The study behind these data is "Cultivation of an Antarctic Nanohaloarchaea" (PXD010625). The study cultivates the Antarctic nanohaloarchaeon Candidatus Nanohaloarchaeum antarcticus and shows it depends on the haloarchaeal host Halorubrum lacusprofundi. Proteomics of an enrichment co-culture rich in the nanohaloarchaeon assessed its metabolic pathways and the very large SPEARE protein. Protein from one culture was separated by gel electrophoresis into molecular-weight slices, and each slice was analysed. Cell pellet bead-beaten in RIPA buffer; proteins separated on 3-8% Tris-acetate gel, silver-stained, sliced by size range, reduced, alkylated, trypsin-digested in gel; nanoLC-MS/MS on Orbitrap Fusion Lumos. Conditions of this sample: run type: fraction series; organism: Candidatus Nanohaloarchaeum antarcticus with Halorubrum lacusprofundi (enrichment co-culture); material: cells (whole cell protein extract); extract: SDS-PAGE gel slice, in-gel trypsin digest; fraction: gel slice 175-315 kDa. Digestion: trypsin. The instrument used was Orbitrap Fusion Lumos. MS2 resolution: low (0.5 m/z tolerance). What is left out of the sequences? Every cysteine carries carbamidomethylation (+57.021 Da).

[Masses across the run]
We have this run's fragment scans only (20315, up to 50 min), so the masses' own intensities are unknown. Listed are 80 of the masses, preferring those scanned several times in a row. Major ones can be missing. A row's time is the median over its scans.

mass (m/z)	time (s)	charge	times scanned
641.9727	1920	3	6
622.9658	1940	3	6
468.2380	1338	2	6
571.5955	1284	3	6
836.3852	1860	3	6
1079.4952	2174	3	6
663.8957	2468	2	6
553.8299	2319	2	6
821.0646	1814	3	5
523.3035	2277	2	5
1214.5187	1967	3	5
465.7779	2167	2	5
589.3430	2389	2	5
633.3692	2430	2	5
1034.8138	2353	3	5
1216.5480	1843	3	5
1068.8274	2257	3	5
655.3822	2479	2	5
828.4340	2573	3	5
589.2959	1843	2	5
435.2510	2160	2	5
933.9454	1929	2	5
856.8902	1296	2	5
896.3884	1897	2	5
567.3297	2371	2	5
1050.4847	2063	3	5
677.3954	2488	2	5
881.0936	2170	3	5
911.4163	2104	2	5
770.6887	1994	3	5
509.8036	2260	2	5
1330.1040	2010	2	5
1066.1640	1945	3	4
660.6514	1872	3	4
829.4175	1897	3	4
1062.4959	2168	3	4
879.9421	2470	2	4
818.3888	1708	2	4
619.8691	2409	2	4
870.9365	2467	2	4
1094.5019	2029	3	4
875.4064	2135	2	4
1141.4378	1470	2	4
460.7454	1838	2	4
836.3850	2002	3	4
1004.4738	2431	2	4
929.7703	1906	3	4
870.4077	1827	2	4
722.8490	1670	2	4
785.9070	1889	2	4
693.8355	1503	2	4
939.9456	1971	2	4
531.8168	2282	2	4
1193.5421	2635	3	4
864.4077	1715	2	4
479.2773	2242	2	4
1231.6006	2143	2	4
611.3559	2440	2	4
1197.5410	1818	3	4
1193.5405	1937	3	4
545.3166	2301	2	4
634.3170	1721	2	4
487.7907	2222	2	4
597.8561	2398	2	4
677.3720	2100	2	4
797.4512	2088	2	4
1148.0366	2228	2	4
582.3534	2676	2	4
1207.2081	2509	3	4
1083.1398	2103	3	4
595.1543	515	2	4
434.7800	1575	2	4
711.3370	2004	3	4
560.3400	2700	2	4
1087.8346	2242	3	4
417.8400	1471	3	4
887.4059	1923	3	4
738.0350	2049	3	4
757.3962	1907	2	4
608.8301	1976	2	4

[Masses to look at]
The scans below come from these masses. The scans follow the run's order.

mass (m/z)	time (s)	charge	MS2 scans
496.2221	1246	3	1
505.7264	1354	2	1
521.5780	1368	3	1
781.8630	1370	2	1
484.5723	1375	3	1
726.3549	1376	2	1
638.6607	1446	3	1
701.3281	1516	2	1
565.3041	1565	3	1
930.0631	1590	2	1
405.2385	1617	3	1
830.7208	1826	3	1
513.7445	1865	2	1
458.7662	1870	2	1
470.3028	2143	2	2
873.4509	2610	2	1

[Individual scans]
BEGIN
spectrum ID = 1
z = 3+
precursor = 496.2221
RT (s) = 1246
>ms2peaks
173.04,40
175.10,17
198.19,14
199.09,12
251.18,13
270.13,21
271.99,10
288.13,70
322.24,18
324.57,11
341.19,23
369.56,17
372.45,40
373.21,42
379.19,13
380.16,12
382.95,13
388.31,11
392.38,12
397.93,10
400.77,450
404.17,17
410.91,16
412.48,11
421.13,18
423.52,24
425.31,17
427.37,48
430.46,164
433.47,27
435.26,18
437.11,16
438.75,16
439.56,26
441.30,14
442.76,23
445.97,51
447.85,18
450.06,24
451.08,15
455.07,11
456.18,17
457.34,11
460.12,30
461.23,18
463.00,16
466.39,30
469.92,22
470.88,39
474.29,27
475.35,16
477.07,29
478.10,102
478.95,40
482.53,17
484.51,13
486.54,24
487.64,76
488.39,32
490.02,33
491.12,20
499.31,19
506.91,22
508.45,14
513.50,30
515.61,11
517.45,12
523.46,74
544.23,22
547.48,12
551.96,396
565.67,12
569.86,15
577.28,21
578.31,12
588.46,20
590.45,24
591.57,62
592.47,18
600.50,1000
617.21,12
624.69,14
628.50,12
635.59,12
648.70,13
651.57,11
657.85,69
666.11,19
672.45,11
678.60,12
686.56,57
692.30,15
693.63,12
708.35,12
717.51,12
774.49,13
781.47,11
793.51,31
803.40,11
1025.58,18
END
Rank 1: N[Deamidated]GDPGADDRAAAAER (confidence 0.95)
Annotated peaks:
430.46: y8++
523.46: y10++ +AD
551.96: y11++ +G
600.50: y12++ +P
400.77: y12+++
657.85: y13++ +D
686.56: y14++ +G
173.04: b2+ +N[Deamidated]G
288.13: b3+ +D
270.13: b3-H2O+

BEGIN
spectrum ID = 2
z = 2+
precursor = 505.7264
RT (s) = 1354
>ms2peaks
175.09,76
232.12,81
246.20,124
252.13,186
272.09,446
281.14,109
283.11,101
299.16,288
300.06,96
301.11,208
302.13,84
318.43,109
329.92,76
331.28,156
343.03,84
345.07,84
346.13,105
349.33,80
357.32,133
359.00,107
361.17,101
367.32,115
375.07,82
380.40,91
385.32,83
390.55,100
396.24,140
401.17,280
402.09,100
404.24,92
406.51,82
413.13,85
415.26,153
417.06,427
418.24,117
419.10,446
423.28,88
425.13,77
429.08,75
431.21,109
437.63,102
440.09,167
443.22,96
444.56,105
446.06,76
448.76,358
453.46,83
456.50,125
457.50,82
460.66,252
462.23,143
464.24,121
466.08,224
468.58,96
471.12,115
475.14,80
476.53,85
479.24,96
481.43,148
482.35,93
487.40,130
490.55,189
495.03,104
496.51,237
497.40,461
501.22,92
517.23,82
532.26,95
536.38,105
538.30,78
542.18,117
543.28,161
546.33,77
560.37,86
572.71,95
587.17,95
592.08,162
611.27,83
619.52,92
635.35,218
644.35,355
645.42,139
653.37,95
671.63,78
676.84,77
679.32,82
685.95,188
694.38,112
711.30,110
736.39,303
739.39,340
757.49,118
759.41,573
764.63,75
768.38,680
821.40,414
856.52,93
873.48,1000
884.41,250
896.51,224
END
Rank 1: HNDGWEPR (confidence 0.99)
Annotated peaks:
175.09: y1+ +R
272.09: y2+ +P
401.17: y3+ +E
587.17: y4+ +W
644.35: y5+ +G
759.41: y6+ +D
873.48: y7+ +N
252.13: b2+ +HN
367.32: b3+ +D
739.39: b6+ +GWE
349.33: b3-H2O+
402.09: y3+ M+1
645.42: y5+ M+1

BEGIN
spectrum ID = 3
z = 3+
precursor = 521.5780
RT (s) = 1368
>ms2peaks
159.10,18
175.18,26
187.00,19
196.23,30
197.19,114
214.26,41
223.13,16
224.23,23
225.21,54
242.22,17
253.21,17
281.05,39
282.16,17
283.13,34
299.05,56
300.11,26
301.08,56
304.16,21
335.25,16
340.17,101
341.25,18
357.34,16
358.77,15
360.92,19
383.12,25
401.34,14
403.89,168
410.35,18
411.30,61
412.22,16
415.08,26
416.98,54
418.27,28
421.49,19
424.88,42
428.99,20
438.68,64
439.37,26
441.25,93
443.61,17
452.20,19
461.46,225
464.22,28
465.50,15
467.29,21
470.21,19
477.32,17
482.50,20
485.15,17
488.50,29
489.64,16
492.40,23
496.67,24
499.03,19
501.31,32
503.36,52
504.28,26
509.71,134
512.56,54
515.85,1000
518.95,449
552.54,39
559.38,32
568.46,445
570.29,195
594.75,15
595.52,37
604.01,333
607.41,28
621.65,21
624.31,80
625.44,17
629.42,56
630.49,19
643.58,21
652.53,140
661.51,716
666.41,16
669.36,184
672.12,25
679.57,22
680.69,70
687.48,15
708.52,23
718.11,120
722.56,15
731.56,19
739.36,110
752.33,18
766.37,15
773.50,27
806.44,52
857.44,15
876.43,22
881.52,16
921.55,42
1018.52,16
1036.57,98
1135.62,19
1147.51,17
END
Rank 1: QLDAVDDHVEHER (confidence 0.99)
Annotated peaks:
175.18: y1+ +R
304.16: y2+ +E
441.25: y3+ +H
570.29: y4+ +E
669.36: y5+ +V
806.44: y6+ +H
403.89: y6++
921.55: y7+ +D
461.46: y7++
1036.57: y8+ +D
518.95: y8++
568.46: y9++ +V
604.01: y10++ +A
661.51: y11++ +D
718.11: y12++ +L
509.71: y8-H2O++
652.53: y11-H2O++
224.23: b2-H2O+
225.21: b2-NH3+
340.17: b3-NH3+
411.30: b4-NH3+
624.31: b6-H2O+
739.36: b7-H2O+
876.43: b8-H2O+
214.26: a2+
515.85: parent-H2O+++
412.22: b4-NH3+ M+1
625.44: b6-H2O+ M+1

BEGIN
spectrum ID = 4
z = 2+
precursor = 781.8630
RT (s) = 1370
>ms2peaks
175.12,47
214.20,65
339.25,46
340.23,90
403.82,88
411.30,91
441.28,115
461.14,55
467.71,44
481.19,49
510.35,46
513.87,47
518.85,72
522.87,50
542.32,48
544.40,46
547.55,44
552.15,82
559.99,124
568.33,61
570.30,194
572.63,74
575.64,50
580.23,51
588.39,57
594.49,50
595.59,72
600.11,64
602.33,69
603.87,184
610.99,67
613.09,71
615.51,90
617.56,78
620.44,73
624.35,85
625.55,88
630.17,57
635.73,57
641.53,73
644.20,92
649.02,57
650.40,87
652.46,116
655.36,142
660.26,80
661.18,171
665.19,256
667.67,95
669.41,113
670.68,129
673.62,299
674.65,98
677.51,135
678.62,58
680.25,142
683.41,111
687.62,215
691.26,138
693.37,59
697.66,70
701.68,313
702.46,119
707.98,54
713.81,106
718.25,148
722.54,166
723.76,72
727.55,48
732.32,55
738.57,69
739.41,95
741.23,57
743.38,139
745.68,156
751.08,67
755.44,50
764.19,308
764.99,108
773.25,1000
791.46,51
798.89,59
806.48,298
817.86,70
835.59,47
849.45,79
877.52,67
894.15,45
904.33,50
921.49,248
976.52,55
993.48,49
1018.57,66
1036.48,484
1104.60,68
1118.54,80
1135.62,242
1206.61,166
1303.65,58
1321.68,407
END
The same neutral mass as scan 3, in a different charge state and at about the same time. Shared peaks include that scan's y5+, y6+, y6++, y7+, y8+, y8++, y9++ and y10++.
Rank 1: QLDAVDDHVEHER (confidence 0.99)
Annotated peaks:
175.12: y1+ +R
441.28: y3+ +HE
570.30: y4+ +E
669.41: y5+ +V
806.48: y6+ +H
403.82: y6++
921.49: y7+ +D
1036.48: y8+ +D
518.85: y8++
1135.62: y9+ +V
568.33: y9++
1206.61: y10+ +A
603.87: y10++
1321.68: y11+ +D
993.48: b9+
1018.57: y8-H2O+
1118.54: y9-NH3+
1303.65: y11-H2O+
339.25: b3-H2O+
340.23: b3-NH3+
411.30: b4-NH3+
510.35: b5-NH3+
624.35: b6-H2O+
739.41: b7-H2O+
877.52: b8-NH3+
976.52: b9-NH3+
1104.60: b10-H2O+
214.20: a2+
652.46: y5-NH3+ or y11-H2O++
773.25: parent-H2O++

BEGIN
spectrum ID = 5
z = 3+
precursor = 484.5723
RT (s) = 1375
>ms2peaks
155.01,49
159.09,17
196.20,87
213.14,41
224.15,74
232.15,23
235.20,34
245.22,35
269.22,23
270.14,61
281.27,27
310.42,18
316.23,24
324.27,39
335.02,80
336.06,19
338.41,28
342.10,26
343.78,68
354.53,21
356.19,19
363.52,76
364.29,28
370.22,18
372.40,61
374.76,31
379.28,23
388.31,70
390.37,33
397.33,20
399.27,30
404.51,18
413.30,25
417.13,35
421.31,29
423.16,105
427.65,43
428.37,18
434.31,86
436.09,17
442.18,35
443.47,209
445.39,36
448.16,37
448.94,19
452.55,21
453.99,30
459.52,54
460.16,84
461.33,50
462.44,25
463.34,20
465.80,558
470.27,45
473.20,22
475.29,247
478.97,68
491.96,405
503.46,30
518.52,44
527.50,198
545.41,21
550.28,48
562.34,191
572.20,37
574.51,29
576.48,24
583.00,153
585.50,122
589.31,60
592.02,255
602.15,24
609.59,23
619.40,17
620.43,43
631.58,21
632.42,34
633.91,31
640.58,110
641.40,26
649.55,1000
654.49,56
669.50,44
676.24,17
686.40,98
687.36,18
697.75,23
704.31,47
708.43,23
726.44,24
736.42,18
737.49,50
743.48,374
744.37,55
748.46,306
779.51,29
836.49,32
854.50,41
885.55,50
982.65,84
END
Rank 1: GPDEAPHWTTGRK (confidence 0.99)
Annotated peaks:
562.34: y5+
748.46: y6+ +W
885.55: y7+ +H
443.47: y7++
982.65: y8+ +P
491.96: y8++
527.50: y9++ +A
592.02: y10++ +E
649.55: y11++ +D
465.80: y12+++ +P
155.01: b2+ +GP
270.14: b3+ +D
399.27: b4+ +E
470.27: b5+ +A
704.31: b7+ +PH
434.31: y7-H2O++
583.00: y10-H2O++
640.58: y11-H2O++
686.40: b7-H2O+
687.36: b7-H2O+ M+1

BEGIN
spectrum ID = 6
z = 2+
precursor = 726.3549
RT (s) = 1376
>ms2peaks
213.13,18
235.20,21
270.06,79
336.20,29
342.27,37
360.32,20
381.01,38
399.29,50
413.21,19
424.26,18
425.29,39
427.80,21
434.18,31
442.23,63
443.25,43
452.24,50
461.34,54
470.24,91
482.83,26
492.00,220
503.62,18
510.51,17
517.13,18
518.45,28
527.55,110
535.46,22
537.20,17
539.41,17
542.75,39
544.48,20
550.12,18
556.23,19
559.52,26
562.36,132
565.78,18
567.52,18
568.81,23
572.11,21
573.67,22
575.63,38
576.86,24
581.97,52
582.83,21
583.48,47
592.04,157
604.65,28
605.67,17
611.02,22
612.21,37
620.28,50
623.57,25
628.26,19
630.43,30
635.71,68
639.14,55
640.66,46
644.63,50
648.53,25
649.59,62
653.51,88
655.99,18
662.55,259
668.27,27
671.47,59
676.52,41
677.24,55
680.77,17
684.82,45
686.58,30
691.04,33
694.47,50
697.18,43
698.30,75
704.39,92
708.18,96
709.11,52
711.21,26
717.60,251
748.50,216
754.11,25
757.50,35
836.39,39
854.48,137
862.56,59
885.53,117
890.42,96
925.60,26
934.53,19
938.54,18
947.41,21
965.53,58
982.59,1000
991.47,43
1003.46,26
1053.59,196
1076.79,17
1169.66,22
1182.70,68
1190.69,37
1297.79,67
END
The same neutral mass as scan 5, at another charge and at about the same time. Recurring here: scan 5's b7+, y5+, y6+, y7+, y8+, y8++, y9++ and y10++.
Rank 1: GPDEAPHWTTGRK (confidence 0.99)
Annotated peaks:
360.32: y3+ +GRK
461.34: y4+ +T
562.36: y5+ +T
748.50: y6+ +W
885.53: y7+ +H
982.59: y8+ +P
492.00: y8++
1053.59: y9+ +A
527.55: y9++
1182.70: y10+ +E
592.04: y10++
1297.79: y11+ +D
399.29: b4+
470.24: b5+ +A
704.39: b7+ +PH
890.42: b8+ +W
991.47: b9+ +T
653.51: b12++ +TGR
342.27: y3-H2O+
965.53: y8-NH3+
452.24: b5-H2O+
442.23: a5+
717.60: parent-H2O++

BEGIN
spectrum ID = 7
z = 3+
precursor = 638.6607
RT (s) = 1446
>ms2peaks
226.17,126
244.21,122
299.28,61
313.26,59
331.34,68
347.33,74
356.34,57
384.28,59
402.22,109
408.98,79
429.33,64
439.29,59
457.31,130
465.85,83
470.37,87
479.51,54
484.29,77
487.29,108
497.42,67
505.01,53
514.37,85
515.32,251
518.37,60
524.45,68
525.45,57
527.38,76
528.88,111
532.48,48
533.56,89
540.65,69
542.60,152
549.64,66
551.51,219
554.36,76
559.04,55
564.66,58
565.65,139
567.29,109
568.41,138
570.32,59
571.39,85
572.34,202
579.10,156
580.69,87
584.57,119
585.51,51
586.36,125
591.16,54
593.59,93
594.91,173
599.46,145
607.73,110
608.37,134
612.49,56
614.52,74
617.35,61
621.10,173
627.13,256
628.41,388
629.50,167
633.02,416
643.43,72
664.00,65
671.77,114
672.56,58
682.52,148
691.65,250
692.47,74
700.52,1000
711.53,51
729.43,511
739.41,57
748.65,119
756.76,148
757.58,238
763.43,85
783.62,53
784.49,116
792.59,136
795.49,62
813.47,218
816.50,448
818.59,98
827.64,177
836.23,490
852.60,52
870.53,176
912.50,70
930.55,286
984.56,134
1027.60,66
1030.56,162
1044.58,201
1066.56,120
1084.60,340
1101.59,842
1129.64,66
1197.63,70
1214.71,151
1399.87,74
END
Rank 1: DKSAIGGAIGNNSTGSHSLK (confidence 0.99)
Annotated peaks:
347.33: y3+ +SLK
571.39: y5+ +SH
628.41: y6+ +G
729.43: y7+ +T
816.50: y8+ +S
930.55: y9+ +N
465.85: y9++
1044.58: y10+ +N
1101.59: y11+ +G
551.51: y11++
1214.71: y12+ +I
607.73: y12++
643.43: y13++ +A
1399.87: y15+ +GG
792.59: y17++ +AI
528.88: y17+++
836.23: y18++ +S
244.21: b2+ +DK
331.34: b3+ +S
402.22: b4+ +A
515.32: b5+ +I
572.34: b6+ +G
813.47: b9+ +GAI
870.53: b10+ +G
984.56: b11+ +N
593.59: b13++ +NS
784.49: b17++
711.53: y7-H2O+
912.50: y9-H2O+
1084.60: y11-NH3+
1197.63: y12-NH3+
226.17: b2-H2O+
313.26: b3-H2O+
384.28: b4-H2O+
497.42: b5-H2O+
795.49: b9-H2O+
852.60: b10-H2O+
700.52: y15++ or b8+
633.02: parent-H2O+++
629.50: y6+ M+1

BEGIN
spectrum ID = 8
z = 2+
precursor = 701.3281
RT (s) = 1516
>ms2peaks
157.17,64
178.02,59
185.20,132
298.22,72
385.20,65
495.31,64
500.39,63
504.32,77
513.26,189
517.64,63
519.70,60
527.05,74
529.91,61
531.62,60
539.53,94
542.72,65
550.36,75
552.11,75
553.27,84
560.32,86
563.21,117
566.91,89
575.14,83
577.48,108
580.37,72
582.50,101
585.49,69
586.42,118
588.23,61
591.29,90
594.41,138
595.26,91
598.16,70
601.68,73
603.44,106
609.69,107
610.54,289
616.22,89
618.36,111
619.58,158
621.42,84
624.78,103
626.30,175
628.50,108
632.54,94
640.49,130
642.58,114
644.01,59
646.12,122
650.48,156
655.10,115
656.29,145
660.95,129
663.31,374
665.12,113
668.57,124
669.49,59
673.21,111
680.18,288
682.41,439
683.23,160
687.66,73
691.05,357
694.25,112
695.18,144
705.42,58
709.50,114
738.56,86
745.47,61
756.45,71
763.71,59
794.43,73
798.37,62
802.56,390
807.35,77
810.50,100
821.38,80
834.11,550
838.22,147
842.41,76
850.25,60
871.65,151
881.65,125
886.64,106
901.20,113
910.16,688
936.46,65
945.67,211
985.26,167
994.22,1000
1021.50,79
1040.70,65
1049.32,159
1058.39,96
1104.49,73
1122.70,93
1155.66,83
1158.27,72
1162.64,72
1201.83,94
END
Rank 1: no confident match

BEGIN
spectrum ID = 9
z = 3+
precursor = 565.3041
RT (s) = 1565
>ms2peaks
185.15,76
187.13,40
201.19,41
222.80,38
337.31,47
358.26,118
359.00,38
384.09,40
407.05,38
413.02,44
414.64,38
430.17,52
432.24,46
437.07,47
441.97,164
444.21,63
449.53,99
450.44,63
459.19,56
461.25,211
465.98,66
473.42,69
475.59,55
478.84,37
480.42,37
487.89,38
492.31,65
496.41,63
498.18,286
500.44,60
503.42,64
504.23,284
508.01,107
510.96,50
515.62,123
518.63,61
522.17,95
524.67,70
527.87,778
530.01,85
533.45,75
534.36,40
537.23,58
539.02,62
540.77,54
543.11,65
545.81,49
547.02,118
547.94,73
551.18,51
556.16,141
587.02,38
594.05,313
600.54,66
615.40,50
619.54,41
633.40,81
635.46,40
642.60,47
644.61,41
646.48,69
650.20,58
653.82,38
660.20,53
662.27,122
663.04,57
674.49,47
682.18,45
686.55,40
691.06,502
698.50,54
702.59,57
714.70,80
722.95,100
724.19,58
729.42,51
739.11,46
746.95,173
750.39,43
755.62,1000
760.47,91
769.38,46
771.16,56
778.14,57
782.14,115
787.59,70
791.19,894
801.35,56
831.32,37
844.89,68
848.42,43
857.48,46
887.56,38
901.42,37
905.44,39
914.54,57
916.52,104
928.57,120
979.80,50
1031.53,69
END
Rank 1: IAEGHQITEVGDRLR (confidence 0.99)
Annotated peaks:
444.21: y3+ +RLR
358.26: y6++ +VGD
530.01: y9++ +ITE
594.05: y10++ +Q
662.27: y11++ +H
441.97: y11+++
691.06: y12++ +G
461.25: y12+++
755.62: y13++ +E
504.23: y13+++
791.19: y14++ +A
527.87: y14+++
185.15: b2+ +IA
760.47: b14++
928.57: y8-NH3+
782.14: y14-H2O++

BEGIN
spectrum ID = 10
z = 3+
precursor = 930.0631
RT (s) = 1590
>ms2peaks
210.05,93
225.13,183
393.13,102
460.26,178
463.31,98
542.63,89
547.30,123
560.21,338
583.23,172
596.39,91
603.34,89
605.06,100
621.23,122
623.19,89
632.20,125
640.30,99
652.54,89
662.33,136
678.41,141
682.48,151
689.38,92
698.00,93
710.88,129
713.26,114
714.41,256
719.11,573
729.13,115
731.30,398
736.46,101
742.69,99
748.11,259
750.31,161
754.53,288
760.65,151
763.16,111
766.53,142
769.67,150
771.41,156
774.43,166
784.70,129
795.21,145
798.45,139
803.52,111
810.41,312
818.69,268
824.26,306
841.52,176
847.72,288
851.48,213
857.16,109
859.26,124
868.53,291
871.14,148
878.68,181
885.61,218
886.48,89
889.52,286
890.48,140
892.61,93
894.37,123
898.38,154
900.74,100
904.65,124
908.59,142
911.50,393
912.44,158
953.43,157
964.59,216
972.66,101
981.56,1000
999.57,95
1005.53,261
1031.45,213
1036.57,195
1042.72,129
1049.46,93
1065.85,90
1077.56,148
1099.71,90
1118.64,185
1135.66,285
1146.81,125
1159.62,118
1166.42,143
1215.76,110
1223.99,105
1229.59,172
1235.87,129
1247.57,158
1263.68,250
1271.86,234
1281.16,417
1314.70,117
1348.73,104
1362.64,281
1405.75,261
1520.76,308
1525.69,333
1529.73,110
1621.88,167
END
Rank 1: INPDRVDGNPGQYDTDYHPSSPDND (confidence 0.99)
Annotated peaks:
460.26: y4+
547.30: y5+ +S
731.30: y7+ +PS
868.53: y8+ +H
1031.45: y9+ +Y
1247.57: y11+ +TD
1362.64: y12+ +D
1525.69: y13+ +Y
904.65: y16++ +PGQ
1281.16: y23++
596.39: b5+
810.41: b7+ +VD
981.56: b9+ +GN
1135.66: b11+ +PG
1263.68: b12+ +Q
771.41: b14++ +YD
719.11: b19+++
1229.59: y11-H2O+
678.41: b6-NH3+
1118.64: b11-NH3+

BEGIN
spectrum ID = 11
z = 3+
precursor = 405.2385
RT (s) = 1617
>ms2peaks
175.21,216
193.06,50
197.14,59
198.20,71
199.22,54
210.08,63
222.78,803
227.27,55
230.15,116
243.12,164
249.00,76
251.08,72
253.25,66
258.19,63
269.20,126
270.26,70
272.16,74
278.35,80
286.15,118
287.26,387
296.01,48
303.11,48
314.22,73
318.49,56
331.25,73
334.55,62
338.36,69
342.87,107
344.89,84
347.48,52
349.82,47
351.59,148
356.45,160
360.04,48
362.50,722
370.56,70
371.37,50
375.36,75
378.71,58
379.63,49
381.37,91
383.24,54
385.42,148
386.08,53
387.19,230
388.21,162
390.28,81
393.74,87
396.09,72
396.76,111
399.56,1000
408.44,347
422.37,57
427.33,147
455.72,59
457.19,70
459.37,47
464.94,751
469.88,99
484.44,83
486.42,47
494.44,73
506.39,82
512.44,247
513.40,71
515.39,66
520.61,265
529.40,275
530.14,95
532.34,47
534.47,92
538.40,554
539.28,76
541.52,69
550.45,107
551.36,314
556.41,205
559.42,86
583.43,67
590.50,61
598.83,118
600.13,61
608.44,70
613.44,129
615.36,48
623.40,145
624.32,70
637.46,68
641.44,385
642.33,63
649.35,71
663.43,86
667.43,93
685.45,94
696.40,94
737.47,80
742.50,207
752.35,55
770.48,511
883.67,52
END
Rank 1: ERLLEELRR (confidence 0.99)
Annotated peaks:
175.21: y1+ +R
331.25: y2+ +R
222.78: y3++ +L
287.26: y4++ +E
408.44: y6++ +LE
464.94: y7++ +L
362.50: y8+++ +R
286.15: b2+ +ER
512.44: b4+ +LL
641.44: b5+ +E
770.48: b6+ +E
520.61: b8++ +LR
314.22: y2-NH3+
427.33: y3-NH3+
556.41: y4-NH3+
685.45: y5-NH3+
269.20: b2-NH3+
381.37: b3-H2O+
623.40: b5-H2O+
258.19: a2+
399.56: parent-H2O+++
513.40: b4+ M+1
624.32: b5-H2O+ M+1
642.33: b5+ M+1

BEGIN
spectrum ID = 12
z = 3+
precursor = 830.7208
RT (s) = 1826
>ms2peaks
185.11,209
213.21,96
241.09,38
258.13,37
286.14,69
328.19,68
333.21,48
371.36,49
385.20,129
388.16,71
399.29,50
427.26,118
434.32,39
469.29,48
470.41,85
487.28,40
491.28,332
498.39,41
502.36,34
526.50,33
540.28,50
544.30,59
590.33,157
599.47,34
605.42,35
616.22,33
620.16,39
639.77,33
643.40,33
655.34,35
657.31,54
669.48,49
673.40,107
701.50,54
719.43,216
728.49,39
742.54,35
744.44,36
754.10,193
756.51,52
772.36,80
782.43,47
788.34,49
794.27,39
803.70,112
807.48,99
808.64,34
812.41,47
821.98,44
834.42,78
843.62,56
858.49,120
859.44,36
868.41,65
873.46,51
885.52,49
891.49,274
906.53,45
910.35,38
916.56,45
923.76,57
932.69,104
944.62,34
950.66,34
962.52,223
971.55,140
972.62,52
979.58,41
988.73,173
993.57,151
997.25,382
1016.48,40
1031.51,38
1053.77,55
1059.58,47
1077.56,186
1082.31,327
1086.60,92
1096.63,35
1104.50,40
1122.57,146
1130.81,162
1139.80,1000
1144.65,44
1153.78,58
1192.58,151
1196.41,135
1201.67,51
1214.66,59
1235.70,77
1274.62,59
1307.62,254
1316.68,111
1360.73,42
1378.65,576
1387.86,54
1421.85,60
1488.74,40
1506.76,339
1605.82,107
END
Rank 1: VLDGIEEEVKADDDAGDEVGTTGR (confidence 0.99)
Annotated peaks:
333.21: y3+ +TGR
434.32: y4+ +T
491.28: y5+ +G
590.33: y6+ +V
719.43: y7+ +E
834.42: y8+ +D
891.49: y9+ +G
962.52: y10+ +A
1077.56: y11+ +D
1192.58: y12+ +D
1307.62: y13+ +D
1378.65: y14+ +A
1506.76: y15+ +K
754.10: y15++
1605.82: y16+ +V
803.70: y16++
932.69: y18++ +EE
997.25: y19++ +E
1053.77: y20++ +I
1082.31: y21++ +G
1139.80: y22++ +D
1196.41: y23++ +L
213.21: b2+ +VL
328.19: b3+ +D
385.20: b4+ +G
498.39: b5+ +I
756.51: b7+ +EE
885.52: b8+ +E
701.50: y7-H2O+
873.46: y9-H2O+
1059.58: y11-H2O+
1488.74: y15-H2O+
470.41: a5+
728.49: a7+

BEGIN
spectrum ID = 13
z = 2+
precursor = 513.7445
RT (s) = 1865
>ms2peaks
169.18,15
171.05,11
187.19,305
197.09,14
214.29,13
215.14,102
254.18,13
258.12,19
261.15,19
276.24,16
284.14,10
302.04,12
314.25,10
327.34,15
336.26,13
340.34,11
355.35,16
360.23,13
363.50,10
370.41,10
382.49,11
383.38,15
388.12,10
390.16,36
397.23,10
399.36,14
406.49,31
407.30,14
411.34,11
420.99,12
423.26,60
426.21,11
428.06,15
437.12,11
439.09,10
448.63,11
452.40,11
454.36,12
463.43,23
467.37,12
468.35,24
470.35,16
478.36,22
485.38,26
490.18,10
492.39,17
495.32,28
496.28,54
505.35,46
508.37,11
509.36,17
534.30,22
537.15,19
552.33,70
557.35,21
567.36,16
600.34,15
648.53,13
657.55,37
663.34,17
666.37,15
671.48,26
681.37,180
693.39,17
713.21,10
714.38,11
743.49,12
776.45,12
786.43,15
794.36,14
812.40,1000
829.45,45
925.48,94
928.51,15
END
Rank 1: TLMEEFEK (confidence 0.99)
Annotated peaks:
423.26: y3+ +FEK
552.33: y4+ +E
681.37: y5+ +E
812.40: y6+ +M
925.48: y7+ +L
463.43: y7++
215.14: b2+ +TL
534.30: y4-H2O+
187.19: a2+

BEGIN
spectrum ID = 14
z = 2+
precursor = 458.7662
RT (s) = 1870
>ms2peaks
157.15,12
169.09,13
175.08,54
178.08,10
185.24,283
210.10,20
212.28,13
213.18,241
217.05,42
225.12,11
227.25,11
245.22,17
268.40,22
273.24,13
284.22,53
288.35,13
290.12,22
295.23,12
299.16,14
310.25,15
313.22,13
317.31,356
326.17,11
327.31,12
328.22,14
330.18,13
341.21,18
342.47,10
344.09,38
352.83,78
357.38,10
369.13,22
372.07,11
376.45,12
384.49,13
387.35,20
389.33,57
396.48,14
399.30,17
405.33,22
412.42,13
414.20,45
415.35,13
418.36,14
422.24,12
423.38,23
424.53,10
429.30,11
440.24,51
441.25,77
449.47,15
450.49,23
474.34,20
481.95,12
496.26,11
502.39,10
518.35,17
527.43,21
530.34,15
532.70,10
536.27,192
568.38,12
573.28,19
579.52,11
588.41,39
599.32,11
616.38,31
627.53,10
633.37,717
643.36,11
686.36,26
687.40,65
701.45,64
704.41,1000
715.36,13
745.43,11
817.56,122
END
Rank 1: VIAPFVDR (confidence 0.99)
Annotated peaks:
175.08: y1+ +R
290.12: y2+ +D
389.33: y3+ +V
536.27: y4+ +F
633.37: y5+ +P
317.31: y5++
704.41: y6+ +A
352.83: y6++
817.56: y7+ +I
213.18: b2+ +VI
284.22: b3+ +A
616.38: y5-NH3+
686.36: y6-H2O+
687.40: y6-NH3+
185.24: a2+

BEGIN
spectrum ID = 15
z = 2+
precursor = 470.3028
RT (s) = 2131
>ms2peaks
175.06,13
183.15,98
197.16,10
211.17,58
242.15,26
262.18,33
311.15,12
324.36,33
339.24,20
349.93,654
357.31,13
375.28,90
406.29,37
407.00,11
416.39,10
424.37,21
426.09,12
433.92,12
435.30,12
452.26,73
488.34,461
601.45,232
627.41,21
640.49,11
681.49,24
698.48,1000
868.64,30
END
Rank 1: AGLPILLSR (confidence 0.99)
Annotated peaks:
262.18: y2+ +SR
375.28: y3+ +L
488.34: y4+ +L
601.45: y5+ +I
698.48: y6+ +P
349.93: y6++
406.29: y7++ +L
868.64: y8+ +G
242.15: b3+ +AGL
339.24: b4+ +P
452.26: b5+ +I
681.49: y6-NH3+
424.37: a5+

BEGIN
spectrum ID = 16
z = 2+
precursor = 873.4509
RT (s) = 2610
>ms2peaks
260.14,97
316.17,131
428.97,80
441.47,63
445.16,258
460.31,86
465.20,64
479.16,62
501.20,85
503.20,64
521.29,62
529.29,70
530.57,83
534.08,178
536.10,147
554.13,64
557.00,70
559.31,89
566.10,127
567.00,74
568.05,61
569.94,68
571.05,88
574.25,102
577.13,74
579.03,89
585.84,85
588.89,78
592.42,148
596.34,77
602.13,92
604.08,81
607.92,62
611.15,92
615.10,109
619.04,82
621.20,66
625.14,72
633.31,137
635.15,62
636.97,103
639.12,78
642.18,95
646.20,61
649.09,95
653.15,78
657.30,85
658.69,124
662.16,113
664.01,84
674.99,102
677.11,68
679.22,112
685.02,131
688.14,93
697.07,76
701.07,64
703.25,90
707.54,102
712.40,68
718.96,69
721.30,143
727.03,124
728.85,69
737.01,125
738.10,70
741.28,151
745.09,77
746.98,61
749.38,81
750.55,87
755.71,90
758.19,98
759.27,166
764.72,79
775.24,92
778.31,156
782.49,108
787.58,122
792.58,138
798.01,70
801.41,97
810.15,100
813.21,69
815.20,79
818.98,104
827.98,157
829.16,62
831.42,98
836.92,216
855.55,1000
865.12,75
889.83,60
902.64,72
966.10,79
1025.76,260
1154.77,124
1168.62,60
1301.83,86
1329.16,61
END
Rank 1: [Acetyl]-SADEFEGLPGAAVSLLK (confidence 0.99)
Annotated peaks:
260.14: y2+ +LK
460.31: y4+ +SL
559.31: y5+ +V
855.55: y9+
1025.76: y11+ +GL
1154.77: y12+ +E
1301.83: y13+ +F
316.17: b3+ +[Acetyl]-SAD
445.16: b4+ +E
721.30: b6+ +FE
778.31: b7+ +G
574.25: b5-H2O+
703.25: b6-H2O+

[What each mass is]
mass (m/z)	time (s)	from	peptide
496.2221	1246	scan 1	N[Deamidated]GDPGADDRAAAAER
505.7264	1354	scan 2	HNDGWEPR
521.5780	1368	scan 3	QLDAVDDHVEHER
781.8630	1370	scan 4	QLDAVDDHVEHER
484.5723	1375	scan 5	GPDEAPHWTTGRK
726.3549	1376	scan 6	GPDEAPHWTTGRK
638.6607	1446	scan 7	DKSAIGGAIGNNSTGSHSLK
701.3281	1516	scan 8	unassigned
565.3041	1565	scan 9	IAEGHQITEVGDRLR
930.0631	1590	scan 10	INPDRVDGNPGQYDTDYHPSSPDND
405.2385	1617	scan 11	ERLLEELRR
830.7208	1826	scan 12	VLDGIEEEVKADDDAGDEVGTTGR
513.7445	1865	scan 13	TLMEEFEK
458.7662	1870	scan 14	VIAPFVDR
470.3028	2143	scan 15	AGLPILLSR
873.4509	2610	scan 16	[Acetyl]-SADEFEGLPGAAVSLLK